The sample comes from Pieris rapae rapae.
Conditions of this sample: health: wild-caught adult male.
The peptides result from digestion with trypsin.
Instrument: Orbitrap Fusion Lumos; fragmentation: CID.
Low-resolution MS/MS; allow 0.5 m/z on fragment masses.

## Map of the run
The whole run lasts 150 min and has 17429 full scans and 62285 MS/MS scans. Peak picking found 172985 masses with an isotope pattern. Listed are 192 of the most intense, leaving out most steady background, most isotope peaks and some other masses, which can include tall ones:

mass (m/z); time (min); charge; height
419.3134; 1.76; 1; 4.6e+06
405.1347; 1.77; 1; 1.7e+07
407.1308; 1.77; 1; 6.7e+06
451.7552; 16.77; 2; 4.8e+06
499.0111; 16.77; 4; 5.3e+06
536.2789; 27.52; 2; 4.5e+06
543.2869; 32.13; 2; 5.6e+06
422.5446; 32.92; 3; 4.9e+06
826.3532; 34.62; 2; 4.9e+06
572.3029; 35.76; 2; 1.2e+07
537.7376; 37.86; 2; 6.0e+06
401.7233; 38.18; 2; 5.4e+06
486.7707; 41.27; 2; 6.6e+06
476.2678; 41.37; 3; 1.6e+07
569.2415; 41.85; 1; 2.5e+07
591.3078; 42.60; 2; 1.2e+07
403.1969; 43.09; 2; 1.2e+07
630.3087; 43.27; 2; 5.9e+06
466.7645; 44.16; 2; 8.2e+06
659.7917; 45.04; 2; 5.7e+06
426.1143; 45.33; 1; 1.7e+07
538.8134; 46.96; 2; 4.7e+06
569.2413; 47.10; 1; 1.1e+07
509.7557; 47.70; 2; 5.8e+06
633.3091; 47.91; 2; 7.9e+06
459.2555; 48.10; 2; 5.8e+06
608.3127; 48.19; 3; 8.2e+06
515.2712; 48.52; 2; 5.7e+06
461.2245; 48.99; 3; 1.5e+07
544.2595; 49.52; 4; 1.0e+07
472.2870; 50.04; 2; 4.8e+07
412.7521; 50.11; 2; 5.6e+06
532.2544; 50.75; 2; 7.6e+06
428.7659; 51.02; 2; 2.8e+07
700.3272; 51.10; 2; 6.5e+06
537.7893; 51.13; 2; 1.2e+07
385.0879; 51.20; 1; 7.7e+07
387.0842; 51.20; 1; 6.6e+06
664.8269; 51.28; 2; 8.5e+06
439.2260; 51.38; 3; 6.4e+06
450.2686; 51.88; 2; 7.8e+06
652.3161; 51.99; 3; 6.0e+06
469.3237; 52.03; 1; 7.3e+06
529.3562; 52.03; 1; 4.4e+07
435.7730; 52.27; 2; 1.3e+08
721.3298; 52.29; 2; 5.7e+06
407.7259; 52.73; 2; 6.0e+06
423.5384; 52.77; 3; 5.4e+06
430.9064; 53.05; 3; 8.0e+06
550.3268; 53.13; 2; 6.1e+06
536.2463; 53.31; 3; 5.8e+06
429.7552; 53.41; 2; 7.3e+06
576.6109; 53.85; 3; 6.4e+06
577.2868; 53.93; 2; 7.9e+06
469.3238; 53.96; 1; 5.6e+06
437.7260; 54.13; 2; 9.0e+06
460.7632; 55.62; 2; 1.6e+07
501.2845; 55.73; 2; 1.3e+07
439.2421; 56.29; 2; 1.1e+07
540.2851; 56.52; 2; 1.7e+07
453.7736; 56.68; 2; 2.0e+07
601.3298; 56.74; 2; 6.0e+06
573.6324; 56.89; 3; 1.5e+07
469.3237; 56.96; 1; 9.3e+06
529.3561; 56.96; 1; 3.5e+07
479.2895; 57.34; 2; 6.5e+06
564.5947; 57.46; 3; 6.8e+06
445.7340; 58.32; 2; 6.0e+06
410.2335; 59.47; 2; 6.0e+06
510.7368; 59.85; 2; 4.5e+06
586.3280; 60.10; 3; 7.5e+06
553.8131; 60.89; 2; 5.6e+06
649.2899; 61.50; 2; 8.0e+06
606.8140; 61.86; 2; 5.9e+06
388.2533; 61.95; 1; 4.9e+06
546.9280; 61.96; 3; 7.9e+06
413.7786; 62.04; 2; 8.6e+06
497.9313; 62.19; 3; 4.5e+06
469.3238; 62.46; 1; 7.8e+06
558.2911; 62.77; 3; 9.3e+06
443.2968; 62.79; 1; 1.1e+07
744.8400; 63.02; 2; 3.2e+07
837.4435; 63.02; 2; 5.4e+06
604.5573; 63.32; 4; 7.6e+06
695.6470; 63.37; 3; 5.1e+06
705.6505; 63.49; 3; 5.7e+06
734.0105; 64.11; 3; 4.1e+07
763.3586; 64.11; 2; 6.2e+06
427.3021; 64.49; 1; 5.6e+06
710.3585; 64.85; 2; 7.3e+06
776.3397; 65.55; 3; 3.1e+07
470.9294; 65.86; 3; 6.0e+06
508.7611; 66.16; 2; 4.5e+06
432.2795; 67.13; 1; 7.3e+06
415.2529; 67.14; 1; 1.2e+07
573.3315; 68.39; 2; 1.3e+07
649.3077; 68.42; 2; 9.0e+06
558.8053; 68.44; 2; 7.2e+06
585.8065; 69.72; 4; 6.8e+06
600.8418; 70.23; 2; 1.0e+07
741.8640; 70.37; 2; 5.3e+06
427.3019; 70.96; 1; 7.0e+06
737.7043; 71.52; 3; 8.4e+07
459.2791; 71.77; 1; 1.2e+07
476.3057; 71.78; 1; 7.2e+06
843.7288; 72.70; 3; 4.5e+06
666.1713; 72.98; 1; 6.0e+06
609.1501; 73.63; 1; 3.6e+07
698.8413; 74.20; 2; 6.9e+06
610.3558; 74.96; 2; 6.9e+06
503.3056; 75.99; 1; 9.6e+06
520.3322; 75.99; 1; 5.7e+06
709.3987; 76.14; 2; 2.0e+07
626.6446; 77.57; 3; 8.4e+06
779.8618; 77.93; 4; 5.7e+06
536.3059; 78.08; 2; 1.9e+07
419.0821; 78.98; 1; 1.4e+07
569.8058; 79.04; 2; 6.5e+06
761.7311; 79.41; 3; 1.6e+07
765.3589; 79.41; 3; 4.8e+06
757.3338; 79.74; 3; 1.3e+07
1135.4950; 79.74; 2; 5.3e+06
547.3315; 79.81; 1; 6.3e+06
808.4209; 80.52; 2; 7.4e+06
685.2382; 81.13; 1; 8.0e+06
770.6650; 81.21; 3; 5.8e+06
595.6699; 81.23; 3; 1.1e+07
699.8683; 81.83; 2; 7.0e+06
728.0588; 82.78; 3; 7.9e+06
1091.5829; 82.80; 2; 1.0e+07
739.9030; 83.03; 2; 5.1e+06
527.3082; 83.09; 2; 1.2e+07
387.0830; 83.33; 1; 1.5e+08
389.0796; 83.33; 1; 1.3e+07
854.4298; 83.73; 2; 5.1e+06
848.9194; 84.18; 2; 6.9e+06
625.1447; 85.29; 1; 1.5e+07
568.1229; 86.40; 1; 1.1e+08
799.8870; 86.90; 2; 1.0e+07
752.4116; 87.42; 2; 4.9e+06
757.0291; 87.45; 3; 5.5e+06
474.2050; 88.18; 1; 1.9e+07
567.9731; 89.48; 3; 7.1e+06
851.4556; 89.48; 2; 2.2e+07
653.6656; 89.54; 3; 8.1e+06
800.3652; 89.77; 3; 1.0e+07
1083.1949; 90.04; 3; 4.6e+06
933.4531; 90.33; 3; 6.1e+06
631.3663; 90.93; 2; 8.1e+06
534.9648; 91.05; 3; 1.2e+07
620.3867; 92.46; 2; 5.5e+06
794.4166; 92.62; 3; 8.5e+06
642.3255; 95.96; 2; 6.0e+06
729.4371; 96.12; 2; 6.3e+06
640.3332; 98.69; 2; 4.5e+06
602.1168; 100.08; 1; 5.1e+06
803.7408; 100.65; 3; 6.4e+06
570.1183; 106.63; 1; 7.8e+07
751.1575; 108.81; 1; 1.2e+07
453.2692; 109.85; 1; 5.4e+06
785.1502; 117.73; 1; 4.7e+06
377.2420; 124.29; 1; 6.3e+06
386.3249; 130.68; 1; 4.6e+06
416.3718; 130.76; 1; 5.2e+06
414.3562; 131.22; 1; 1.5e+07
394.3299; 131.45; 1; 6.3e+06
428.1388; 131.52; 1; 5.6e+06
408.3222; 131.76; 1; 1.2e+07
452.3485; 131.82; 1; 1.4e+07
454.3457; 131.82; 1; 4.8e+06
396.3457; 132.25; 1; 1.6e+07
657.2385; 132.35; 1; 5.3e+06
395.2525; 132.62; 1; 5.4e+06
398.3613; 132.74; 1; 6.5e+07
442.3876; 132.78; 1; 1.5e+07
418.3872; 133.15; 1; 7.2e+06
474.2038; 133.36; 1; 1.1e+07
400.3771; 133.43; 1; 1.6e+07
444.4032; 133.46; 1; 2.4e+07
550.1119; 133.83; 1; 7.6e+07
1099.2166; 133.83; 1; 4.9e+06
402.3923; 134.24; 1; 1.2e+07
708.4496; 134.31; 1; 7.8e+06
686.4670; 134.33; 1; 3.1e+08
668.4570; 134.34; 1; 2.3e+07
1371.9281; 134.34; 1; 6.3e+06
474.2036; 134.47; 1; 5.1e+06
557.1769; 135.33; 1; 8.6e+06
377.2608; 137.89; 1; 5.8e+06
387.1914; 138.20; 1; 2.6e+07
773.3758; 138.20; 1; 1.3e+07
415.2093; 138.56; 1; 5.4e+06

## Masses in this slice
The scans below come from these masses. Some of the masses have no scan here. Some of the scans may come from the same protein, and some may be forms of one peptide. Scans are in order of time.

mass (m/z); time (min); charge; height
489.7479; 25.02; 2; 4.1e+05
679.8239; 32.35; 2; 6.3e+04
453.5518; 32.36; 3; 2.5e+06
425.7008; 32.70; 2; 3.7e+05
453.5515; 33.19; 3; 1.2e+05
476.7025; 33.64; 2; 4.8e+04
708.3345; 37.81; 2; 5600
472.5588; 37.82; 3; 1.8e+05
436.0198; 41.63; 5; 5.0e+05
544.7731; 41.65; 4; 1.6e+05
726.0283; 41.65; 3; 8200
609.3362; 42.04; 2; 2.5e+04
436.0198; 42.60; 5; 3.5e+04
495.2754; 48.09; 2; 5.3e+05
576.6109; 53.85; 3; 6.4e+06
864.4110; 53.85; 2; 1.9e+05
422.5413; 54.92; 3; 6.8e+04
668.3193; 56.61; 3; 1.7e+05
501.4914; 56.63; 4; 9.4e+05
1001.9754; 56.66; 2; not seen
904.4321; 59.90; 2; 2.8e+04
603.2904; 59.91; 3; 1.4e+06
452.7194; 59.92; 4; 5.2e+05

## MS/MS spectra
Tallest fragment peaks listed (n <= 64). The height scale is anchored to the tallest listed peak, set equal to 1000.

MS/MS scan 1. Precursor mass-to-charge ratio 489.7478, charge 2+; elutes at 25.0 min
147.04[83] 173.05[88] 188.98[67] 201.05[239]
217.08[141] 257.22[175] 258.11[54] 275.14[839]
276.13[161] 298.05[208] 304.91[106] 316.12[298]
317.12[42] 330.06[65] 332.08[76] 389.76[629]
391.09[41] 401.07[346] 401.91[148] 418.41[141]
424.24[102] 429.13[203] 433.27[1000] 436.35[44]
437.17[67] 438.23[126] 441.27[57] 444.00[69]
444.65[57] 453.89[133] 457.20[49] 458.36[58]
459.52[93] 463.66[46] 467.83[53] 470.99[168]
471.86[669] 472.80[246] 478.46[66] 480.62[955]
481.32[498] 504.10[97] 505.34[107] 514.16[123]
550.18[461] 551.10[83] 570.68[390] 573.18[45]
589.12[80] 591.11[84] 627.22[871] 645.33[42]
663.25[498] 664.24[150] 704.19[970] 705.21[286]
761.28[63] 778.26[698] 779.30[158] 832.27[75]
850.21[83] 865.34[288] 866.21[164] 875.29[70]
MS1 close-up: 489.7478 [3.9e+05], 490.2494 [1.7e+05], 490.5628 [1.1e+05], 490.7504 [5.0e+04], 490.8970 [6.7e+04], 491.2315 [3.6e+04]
Fragment assignments: y1 147.04; a2 173.05; b2 201.05; y2 275.14; b3-H2O 298.05; b3 316.12; y5++ 332.08; y6++ 389.76; b4 429.13; y7++ 433.27; precursor-H2O++ 480.62; y4 550.18; y4 M+1 551.10; b5 589.12; y5-H2O 645.33; y5 663.25; y5 M+1 664.24; b6 704.19; b6 M+1 705.21; y6-NH3 761.28; y6 778.26; y6 M+1 779.30; b7 832.27; y7 865.34; y7 M+1 866.21
Plausible peptides:
* LSDIC[Carbamidomethyl]DKK (99%)

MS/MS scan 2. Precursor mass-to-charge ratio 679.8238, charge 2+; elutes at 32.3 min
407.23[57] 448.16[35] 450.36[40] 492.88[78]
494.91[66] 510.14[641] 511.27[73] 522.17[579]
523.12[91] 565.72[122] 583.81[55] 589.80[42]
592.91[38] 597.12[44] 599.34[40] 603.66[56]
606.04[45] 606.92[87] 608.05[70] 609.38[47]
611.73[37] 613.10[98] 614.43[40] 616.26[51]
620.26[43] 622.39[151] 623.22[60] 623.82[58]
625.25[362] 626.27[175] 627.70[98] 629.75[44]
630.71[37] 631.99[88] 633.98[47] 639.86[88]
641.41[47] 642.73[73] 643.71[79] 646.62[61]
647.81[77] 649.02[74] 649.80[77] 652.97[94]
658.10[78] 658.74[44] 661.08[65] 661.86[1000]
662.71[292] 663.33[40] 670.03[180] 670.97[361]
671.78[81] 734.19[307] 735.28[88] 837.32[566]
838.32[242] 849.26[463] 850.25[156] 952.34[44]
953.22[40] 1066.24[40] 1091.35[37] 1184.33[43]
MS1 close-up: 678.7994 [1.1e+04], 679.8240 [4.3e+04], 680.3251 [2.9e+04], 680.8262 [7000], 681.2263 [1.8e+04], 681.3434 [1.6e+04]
Fragment assignments: b3 407.23; y4 510.14; y4 M+1 511.27; b4 522.17; b4 M+1 523.12; y5 625.25; y5 M+1 626.27; precursor-H2O++ 670.97; b6 734.19; b6 M+1 735.28; y7 837.32; y7 M+1 838.32; b7 849.26; b7 M+1 850.25; y8 952.34; y9-NH3 1091.35
Plausible peptides:
* HLRDPDDYTAR (99%)

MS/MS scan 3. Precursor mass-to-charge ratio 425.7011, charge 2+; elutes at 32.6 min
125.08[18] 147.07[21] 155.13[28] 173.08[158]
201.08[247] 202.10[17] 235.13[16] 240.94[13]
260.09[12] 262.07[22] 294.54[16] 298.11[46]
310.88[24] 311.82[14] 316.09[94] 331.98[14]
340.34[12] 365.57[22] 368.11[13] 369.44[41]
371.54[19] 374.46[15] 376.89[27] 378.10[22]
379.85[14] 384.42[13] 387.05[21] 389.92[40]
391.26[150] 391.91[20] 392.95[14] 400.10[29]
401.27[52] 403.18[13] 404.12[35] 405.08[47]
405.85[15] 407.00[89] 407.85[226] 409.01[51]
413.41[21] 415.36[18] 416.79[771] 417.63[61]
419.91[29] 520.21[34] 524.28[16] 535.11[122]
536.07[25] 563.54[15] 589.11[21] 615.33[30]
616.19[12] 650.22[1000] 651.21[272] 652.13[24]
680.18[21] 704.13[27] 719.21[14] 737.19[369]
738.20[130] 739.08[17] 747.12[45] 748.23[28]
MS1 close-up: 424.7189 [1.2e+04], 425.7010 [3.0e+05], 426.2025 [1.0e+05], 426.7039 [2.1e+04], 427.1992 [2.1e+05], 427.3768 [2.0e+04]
Relative to scan 1, this peptide measures about 128.09 Da lighter. Shared peaks include that scan's b2, b3, b5, b6 and y1. Shifted by that mass: that scan's y5 to 535.11 (y4 here), y6 to 650.22 (y5 here), y7 to 737.19 (y6 here).
Fragment assignments: y1 147.07; a2 173.08; b2 201.08; y2 262.07; b3-H2O 298.11; b3 316.09; y3-H2O 404.12; y3-NH3 405.08; precursor-H2O++ 416.79; y4 535.11; y4 M+1 536.07; b5 589.11; y5 650.22; y5 M+1 651.21; b6 704.13; y6 737.19; y6 M+1 738.20
Plausible peptides:
* LSDIC[Carbamidomethyl]DK (75%)

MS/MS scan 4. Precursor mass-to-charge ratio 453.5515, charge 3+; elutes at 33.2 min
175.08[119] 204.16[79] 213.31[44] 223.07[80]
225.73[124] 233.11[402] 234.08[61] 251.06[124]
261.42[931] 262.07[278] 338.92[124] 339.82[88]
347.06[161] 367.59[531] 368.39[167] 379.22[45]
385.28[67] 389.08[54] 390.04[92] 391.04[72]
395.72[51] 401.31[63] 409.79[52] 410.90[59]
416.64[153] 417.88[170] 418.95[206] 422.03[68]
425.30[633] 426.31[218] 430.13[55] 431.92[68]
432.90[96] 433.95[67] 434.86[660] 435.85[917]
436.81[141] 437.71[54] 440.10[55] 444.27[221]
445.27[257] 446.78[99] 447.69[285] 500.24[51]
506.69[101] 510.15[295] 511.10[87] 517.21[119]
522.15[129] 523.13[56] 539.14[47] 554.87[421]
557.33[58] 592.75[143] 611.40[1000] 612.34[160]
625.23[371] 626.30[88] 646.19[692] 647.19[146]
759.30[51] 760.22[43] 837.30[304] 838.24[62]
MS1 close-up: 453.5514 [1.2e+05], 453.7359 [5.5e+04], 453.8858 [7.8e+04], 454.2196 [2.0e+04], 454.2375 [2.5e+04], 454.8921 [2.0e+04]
Same neutral mass as scan 2, at another charge. Recurring here: that scan's b4, y4, y5 and y7.
Fragment assignments: y1 175.08; b3++ 204.16; a2 223.07; b2-H2O 233.11; b2 251.06; b4++ 261.42; y3 347.06; b6++ 367.59; a3 379.22; b3-H2O 389.08; b7++ 425.30; precursor-H2O+++ 447.69; b8++ 506.69; y4 510.15; y4 M+1 511.10; b4 522.15; b4 M+1 523.13; y9++ 554.87; b9++ 557.33; b10++ 592.75; y10++ 611.40; y5 625.23; y5 M+1 626.30; y7 837.30; y7 M+1 838.24
Plausible peptides:
* HLRDPDDYTAR (99%)

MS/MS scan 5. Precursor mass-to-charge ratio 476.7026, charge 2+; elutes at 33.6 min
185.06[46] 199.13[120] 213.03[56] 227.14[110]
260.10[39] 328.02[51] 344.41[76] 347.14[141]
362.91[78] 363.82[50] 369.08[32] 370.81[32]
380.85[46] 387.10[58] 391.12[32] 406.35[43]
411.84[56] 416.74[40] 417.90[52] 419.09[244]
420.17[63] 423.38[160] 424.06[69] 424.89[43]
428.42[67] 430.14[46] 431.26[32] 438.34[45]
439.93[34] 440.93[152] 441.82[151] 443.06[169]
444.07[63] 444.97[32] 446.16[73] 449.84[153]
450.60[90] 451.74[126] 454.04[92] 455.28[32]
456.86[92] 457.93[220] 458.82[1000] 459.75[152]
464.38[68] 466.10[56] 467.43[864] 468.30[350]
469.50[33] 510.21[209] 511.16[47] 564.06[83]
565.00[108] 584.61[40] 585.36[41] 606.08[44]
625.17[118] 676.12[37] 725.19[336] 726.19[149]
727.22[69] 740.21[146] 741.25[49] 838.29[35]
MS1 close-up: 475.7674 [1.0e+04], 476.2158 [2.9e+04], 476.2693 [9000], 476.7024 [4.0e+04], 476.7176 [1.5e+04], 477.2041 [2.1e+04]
Against scan 4, the neutral mass is about 406.24 Da lighter. The peaks in common include scan 4's y3, y4 and y5.
Fragment assignments: a2 185.06; b2 213.03; b3 328.02; y3 347.14; y7++ 419.09; b4 443.06; b4 M+1 444.07; precursor-H2O++ 467.43; y4 510.21; y4 M+1 511.16; b5 606.08; y5 625.17; y6 740.21; y6 M+1 741.25
Plausible peptides:
* DPDDYTAR (98%)

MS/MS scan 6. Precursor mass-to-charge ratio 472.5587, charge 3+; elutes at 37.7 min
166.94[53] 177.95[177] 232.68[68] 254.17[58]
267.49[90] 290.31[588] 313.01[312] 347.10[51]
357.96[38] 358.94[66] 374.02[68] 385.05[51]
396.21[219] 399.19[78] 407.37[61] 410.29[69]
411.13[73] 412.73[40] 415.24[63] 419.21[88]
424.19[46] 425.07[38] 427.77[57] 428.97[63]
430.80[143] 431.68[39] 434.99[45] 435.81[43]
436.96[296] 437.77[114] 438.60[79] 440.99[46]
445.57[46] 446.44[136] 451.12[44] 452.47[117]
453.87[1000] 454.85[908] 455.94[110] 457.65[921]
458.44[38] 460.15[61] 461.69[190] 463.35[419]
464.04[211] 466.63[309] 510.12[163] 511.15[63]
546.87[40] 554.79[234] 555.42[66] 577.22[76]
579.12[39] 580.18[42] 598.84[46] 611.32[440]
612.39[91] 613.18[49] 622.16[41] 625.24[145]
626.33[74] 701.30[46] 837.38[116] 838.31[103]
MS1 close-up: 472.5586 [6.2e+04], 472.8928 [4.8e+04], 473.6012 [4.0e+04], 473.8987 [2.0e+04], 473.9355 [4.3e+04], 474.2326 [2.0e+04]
Compared with scan 2, the neutral mass is about 57.02 Da heavier. The peaks in common include that scan's y4, y5 and y7. Moved by the same mass: scan 2's b3 to 464.04, b4 to 579.12.
Fragment assignments: a1 166.94; b4++ 290.31; y5++ 313.01; y3 347.10; b6++ 396.21; y7++ 419.21; b7++ 453.87; b3 464.04; precursor-H2O+++ 466.63; y4 510.12; y4 M+1 511.15; y9++ 554.79; b4 579.12; y10++ 611.32; y5 625.24; y5 M+1 626.33; y7 837.38
Plausible peptides:
* [Carbamidomethyl]-HLRDPDDYTAR (90%)

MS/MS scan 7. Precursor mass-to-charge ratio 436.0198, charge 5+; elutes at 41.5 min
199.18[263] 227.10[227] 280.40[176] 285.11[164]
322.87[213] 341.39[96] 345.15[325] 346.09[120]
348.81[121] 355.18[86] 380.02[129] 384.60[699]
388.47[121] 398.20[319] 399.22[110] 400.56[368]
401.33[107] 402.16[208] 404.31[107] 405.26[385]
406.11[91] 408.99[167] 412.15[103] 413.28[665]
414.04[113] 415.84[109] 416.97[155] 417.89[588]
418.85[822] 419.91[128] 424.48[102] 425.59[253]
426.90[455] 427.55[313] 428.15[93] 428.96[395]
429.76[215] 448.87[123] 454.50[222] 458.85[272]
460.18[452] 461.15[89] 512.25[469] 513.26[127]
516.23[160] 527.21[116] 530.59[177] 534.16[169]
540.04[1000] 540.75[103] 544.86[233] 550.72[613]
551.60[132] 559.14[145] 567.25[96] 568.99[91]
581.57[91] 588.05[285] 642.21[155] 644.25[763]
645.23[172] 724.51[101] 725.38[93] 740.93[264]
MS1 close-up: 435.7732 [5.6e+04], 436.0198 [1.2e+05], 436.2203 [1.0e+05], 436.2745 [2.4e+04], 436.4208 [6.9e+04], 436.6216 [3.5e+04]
Fragment assignments: b2 285.11; y3 345.15; b9+++ 384.60; b3 398.20; b3 M+1 399.22; y7++ 405.26; b10+++ 427.55; y4 460.18; y4 M+1 461.15; y13+++ or b8++ 512.25; b4 527.21; b13+++ 540.04; y14+++ 550.72; y5 559.14; b5 642.21; b12++ 740.93
Plausible peptides:
* RQLEDHKDEESIHVDLGR (99%)

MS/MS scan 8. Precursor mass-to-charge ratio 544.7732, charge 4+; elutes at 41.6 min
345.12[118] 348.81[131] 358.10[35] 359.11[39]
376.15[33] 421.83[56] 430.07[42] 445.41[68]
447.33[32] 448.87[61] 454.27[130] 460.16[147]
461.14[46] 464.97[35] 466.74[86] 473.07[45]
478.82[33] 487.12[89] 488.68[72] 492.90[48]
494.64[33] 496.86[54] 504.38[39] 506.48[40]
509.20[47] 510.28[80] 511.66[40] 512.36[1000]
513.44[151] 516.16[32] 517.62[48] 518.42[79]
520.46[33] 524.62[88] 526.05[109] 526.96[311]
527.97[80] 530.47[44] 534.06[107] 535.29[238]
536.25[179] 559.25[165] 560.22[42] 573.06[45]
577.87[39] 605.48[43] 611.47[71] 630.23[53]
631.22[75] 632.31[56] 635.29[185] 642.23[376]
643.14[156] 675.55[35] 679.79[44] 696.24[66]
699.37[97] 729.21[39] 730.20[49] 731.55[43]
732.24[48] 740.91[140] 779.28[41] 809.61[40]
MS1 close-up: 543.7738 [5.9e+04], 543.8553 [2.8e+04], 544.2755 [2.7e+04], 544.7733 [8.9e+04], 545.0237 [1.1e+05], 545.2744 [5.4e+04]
The same neutral mass as scan 7, in a different charge state and at about the same time. The peaks in common include scan 7's b5, b12++, y3, y4 and y5.
Fragment assignments: y3 345.12; y6++ 348.81; b7++ 454.27; y4 460.16; y4 M+1 461.14; y12+++ 466.74; b4-H2O 509.20; b4-NH3 510.28; y13+++ 512.36; y5 559.25; y5 M+1 560.22; y11++ 635.29; b5 642.23; b5 M+1 643.14; y6 696.24; y12++ 699.37; b12++ 740.91; b6 779.28
Plausible peptides:
* RQLEDHKDEESIHVDLGR (99%)

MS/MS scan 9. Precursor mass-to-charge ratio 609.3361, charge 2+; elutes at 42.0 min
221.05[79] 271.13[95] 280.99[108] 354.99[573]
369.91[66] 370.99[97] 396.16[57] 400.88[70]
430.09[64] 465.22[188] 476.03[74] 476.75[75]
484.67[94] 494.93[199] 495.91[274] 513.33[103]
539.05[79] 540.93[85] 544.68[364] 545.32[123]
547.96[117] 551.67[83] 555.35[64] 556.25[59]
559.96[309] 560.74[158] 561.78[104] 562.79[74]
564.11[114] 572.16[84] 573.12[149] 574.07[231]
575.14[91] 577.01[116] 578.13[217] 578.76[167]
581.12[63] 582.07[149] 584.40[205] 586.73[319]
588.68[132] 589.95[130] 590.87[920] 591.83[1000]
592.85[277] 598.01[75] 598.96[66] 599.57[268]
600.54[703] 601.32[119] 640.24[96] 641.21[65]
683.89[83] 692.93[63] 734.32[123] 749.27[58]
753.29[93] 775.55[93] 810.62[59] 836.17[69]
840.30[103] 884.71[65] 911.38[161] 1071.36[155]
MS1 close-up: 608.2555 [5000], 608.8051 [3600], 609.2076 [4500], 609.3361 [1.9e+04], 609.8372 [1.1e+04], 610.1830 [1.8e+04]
Fragment assignments: y4 465.22; y10++ 544.68; y5 578.13; precursor-H2O++ 600.54; b6 640.24; y7 734.32; b7 753.29; b8 840.30; b9 911.38; b10 1071.36
Plausible peptides:
* ERVVGVISAC[Carbamidomethyl]K (99%)

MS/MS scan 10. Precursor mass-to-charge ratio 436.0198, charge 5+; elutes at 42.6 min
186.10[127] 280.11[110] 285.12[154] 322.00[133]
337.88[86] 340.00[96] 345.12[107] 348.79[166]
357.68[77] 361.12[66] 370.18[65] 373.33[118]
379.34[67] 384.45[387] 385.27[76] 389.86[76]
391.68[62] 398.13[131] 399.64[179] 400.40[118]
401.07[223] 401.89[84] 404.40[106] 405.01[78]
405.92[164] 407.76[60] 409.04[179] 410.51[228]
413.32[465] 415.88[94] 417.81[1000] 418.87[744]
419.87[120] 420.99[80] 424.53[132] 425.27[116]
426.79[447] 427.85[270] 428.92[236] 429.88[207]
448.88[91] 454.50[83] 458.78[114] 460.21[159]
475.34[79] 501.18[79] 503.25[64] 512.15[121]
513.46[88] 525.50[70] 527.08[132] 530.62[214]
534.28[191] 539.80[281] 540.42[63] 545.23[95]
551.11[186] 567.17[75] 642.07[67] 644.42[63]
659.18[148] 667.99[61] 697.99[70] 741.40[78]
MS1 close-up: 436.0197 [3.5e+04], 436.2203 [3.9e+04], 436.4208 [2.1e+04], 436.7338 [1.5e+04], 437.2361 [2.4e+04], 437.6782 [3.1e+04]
Same precursor as scan 7. The peaks in common include scan 7's b2, b3, b4, b5, b9+++, y3 and y4.
Fragment assignments: b2 285.12; y3 345.12; y6++ 348.79; a3 370.18; b9+++ 384.45; b3 398.13; y8++ 448.88; y4 460.21; y9++ 513.46; b4 527.08; b5 642.07
Plausible peptides:
* RQLEDHKDEESIHVDLGR (99%)

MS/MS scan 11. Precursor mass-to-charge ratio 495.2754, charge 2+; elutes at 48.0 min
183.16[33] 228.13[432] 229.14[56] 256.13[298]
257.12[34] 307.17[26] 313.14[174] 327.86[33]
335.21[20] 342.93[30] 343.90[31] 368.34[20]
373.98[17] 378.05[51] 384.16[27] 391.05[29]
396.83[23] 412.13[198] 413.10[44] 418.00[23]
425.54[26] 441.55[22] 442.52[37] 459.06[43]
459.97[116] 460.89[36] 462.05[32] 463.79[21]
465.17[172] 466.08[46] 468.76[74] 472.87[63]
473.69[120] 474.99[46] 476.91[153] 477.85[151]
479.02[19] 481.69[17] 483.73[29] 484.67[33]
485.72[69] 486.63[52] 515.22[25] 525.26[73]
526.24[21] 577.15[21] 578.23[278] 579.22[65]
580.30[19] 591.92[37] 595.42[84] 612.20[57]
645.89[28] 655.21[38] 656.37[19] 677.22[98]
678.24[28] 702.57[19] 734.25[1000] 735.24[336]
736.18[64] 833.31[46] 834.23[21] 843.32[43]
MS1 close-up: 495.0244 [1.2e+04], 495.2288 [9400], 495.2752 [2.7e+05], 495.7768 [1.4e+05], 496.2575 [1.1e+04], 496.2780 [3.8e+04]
Against scan 9, the neutral mass is about 228.12 Da lighter. Shared peaks include scan 9's y4, y5 and y7. Moved by the same mass: that scan's b6 to 412.13 (b4 here), b7 to 525.26 (b5 here), b8 to 612.20 (b6 here), b10 to 843.32 (b8 here).
Fragment assignments: a2 228.13; b2 256.13; y2 307.17; b3 313.14; y3 378.05; a4 384.16; b4 412.13; b4 M+1 413.10; y4 465.17; y4 M+1 466.08; b5 525.26; b5 M+1 526.24; y5 578.23; y5 M+1 579.22; b6 612.20; y6 677.22; y6 M+1 678.24; y7 734.25; y7 M+1 735.24; y8 833.31; y8 M+1 834.23; b8 843.32
Plausible peptides:
* [Carbamidomethyl]-VVGVISAC[Carbamidomethyl]K (90%)

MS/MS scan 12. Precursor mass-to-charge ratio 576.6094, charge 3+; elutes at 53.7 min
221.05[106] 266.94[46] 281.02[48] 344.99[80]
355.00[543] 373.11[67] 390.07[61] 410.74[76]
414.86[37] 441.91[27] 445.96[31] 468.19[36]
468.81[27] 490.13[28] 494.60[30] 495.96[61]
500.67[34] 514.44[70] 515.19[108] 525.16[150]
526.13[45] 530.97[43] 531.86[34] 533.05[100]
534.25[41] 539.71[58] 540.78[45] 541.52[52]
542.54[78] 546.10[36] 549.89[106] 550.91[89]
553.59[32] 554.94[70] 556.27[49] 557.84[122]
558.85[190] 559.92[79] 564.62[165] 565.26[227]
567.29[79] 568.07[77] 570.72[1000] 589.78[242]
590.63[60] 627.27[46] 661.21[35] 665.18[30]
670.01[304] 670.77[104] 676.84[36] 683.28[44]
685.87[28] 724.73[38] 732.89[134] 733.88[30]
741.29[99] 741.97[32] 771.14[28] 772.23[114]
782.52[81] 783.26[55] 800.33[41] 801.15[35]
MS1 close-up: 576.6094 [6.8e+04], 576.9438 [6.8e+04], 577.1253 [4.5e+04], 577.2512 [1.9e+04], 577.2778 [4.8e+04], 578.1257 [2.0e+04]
Fragment assignments: b4 390.07; y14+++ 515.19; y10++ 525.16; b5-NH3 533.05; precursor-H2O+++ 570.72; y11++ 589.78; y12++ 670.01; b14-H2O++ 732.89; y14++ 772.23; b15-H2O++ 782.52
Plausible peptides:
* QGGFC[Carbamidomethyl]ENDHGGPLLVK (99%)

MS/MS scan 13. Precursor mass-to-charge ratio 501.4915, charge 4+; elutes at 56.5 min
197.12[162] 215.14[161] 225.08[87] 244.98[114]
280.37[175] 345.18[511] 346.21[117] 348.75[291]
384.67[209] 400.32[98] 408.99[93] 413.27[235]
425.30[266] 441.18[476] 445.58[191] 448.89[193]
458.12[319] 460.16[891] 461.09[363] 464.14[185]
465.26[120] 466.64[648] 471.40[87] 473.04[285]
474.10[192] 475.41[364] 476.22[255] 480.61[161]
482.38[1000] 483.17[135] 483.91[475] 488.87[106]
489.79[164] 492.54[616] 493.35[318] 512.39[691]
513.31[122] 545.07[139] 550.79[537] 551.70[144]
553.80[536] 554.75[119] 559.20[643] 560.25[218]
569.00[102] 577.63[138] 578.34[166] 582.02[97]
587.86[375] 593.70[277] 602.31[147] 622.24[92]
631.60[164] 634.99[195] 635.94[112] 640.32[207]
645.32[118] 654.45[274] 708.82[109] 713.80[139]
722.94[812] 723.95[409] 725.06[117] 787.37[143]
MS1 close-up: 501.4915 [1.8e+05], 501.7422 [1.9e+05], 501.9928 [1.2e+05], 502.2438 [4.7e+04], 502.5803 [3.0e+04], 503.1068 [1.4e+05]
Relative to scan 7, this peptide measures about 173.13 Da lighter. Shared peaks include that scan's y3, y4, y5 and y14+++. Moved by the same mass, divided by the ion's charge: that scan's b3 to 225.08 (b2 here), b12++ to 654.45 (b11++ here), b13+++ to 482.38 (b12+++ here).
Fragment assignments: a2 197.12; b2 225.08; y3 345.18; b7++ 425.30; y8++ 448.89; y4 460.16; y4 M+1 461.09; y12+++ 466.64; b12+++ 482.38; b8++ 489.79; y13+++ 512.39; y14+++ 550.79; y5 559.20; y5 M+1 560.25; b11++ 654.45; b12++ 722.94
Plausible peptides:
* [Gln->pyro-Glu]-QLEDHKDEESIHVDLGR (99%)

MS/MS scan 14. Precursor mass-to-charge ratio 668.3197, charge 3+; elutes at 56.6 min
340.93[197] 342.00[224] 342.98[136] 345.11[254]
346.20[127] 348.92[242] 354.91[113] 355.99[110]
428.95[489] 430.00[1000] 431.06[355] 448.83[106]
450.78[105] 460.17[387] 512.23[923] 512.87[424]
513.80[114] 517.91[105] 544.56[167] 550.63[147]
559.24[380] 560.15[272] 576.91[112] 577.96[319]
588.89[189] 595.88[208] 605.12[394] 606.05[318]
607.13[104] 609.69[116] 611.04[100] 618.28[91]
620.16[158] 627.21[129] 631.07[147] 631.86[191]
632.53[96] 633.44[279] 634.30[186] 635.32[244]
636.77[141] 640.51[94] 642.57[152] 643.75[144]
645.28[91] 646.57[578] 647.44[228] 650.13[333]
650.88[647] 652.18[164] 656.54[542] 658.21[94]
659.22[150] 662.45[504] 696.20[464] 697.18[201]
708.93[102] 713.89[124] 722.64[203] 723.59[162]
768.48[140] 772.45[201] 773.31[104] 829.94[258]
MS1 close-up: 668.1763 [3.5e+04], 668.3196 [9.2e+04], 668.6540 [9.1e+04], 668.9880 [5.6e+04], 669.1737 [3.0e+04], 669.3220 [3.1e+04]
Same neutral mass as scan 13, in a different charge state and at about the same time. The peaks in common include that scan's y3, y4, y5, y8++ and y13+++.
Fragment assignments: y3 345.11; y8++ 448.83; y4 460.17; y13+++ 512.23; y5 559.24; y10++ 577.96; y11++ 635.32; precursor-H2O+++ 662.45; y6 696.20; y6 M+1 697.18; b13++ 772.45; b14++ 829.94
Plausible peptides:
* [Gln->pyro-Glu]-QLEDHKDEESIHVDLGR (99%)

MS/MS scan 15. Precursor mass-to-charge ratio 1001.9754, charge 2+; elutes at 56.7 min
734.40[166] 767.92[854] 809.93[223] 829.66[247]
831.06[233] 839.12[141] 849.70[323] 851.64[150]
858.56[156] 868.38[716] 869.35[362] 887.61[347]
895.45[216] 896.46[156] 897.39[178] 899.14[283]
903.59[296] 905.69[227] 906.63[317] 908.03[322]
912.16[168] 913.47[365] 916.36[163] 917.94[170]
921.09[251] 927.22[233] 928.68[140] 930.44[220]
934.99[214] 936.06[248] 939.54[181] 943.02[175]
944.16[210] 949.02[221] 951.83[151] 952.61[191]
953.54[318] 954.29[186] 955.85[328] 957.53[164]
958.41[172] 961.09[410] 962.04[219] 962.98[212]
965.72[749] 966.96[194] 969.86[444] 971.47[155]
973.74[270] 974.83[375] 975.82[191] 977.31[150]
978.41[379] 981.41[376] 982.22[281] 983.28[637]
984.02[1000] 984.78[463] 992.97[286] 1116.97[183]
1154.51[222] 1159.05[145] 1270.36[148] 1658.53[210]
Fragment assignments: b6 734.40; y13++ 767.92; b8 978.41; precursor-H2O++ 992.97; y10 1154.51; b14 1658.53
Plausible peptides:
* [Gln->pyro-Glu]-QLEDHKDEESIHVDLGR (90%)

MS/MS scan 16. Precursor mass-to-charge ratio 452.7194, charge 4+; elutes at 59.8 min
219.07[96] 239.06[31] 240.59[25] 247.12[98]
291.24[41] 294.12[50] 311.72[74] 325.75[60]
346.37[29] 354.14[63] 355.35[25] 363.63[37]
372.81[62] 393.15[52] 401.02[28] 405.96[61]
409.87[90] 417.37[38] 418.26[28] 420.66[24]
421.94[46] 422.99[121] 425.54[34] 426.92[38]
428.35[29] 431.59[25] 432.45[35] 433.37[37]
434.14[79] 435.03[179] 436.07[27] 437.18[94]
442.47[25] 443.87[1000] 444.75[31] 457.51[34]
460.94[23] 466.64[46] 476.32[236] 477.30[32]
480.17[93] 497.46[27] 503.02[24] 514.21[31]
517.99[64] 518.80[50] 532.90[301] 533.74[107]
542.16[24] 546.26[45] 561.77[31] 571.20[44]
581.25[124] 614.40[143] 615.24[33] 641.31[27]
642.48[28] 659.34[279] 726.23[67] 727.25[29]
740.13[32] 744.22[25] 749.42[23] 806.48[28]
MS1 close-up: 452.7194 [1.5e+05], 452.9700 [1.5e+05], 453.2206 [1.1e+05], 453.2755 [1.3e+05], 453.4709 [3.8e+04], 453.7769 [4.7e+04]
Fragment assignments: b2 239.06; y2 294.12; y3 393.15; b10+++ 409.87; b11+++ 443.87; b8++ 476.32; y4 480.17; b9++ 532.90; y5 581.25; b10++ 614.40
Plausible peptides:
* THNC[Carbamidomethyl]HGPFLYTSVFK (99%)

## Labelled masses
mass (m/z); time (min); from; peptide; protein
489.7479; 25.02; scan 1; LSDIC[Carbamidomethyl]DKK; Seminal fluid protein, trypsin-like serine protease domain (A0A220K8M8)
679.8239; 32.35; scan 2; HLRDPDDYTAR; Seminal fluid protein, trypsin-like serine protease domain (A0A220K8M8)
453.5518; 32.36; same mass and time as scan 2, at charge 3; HLRDPDDYTAR; Seminal fluid protein, trypsin-like serine protease domain (A0A220K8M8)
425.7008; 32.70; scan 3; LSDIC[Carbamidomethyl]DK (uncertain); Seminal fluid protein, trypsin-like serine protease domain (A0A220K8M8), if the peptide is right
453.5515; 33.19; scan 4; HLRDPDDYTAR; Seminal fluid protein, trypsin-like serine protease domain (A0A220K8M8)
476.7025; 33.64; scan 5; DPDDYTAR; Seminal fluid protein, trypsin-like serine protease domain (A0A220K8M8)
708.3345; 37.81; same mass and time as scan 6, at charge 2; [Carbamidomethyl]-HLRDPDDYTAR; Seminal fluid protein, trypsin-like serine protease domain (A0A220K8M8)
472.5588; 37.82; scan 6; [Carbamidomethyl]-HLRDPDDYTAR; Seminal fluid protein, trypsin-like serine protease domain (A0A220K8M8)
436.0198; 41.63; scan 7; RQLEDHKDEESIHVDLGR; Seminal fluid protein, trypsin-like serine protease domain (A0A220K8M8)
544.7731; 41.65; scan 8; RQLEDHKDEESIHVDLGR; Seminal fluid protein, trypsin-like serine protease domain (A0A220K8M8)
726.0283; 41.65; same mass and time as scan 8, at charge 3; RQLEDHKDEESIHVDLGR; Seminal fluid protein, trypsin-like serine protease domain (A0A220K8M8)
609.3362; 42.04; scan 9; ERVVGVISAC[Carbamidomethyl]K; Seminal fluid protein, trypsin-like serine protease domain (A0A220K8M8)
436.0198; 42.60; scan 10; RQLEDHKDEESIHVDLGR; Seminal fluid protein, trypsin-like serine protease domain (A0A220K8M8)
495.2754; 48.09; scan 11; [Carbamidomethyl]-VVGVISAC[Carbamidomethyl]K; Seminal fluid protein, trypsin-like serine protease domain (A0A220K8M8)
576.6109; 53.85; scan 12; QGGFC[Carbamidomethyl]ENDHGGPLLVK; Seminal fluid protein, trypsin-like serine protease domain (A0A220K8M8)
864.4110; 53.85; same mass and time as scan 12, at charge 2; QGGFC[Carbamidomethyl]ENDHGGPLLVK; Seminal fluid protein, trypsin-like serine protease domain (A0A220K8M8)
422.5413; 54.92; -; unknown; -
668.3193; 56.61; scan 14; [Gln->pyro-Glu]-QLEDHKDEESIHVDLGR; Seminal fluid protein, trypsin-like serine protease domain (A0A220K8M8)
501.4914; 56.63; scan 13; [Gln->pyro-Glu]-QLEDHKDEESIHVDLGR; Seminal fluid protein, trypsin-like serine protease domain (A0A220K8M8)
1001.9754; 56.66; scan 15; [Gln->pyro-Glu]-QLEDHKDEESIHVDLGR; Seminal fluid protein, trypsin-like serine protease domain (A0A220K8M8)
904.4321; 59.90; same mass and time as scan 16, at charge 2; THNC[Carbamidomethyl]HGPFLYTSVFK; Seminal fluid protein, trypsin-like serine protease domain (A0A220K8M8)
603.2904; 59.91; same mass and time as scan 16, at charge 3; THNC[Carbamidomethyl]HGPFLYTSVFK; Seminal fluid protein, trypsin-like serine protease domain (A0A220K8M8)
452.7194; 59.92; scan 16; THNC[Carbamidomethyl]HGPFLYTSVFK; Seminal fluid protein, trypsin-like serine protease domain (A0A220K8M8)

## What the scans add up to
- Scans 1, 2, 4, 5, 6, 7, 8, 9, 10, 11, 12, 13, 14, 15 and 16: 9 peptides of Seminal fluid protein, trypsin-like serine protease domain (A0A220K8M8, Pieris rapae). These scans cover residues 291-298, 309-337, 342-357, 362-372 and 377-391 of its 538 residues. Scan 3 may belong here too.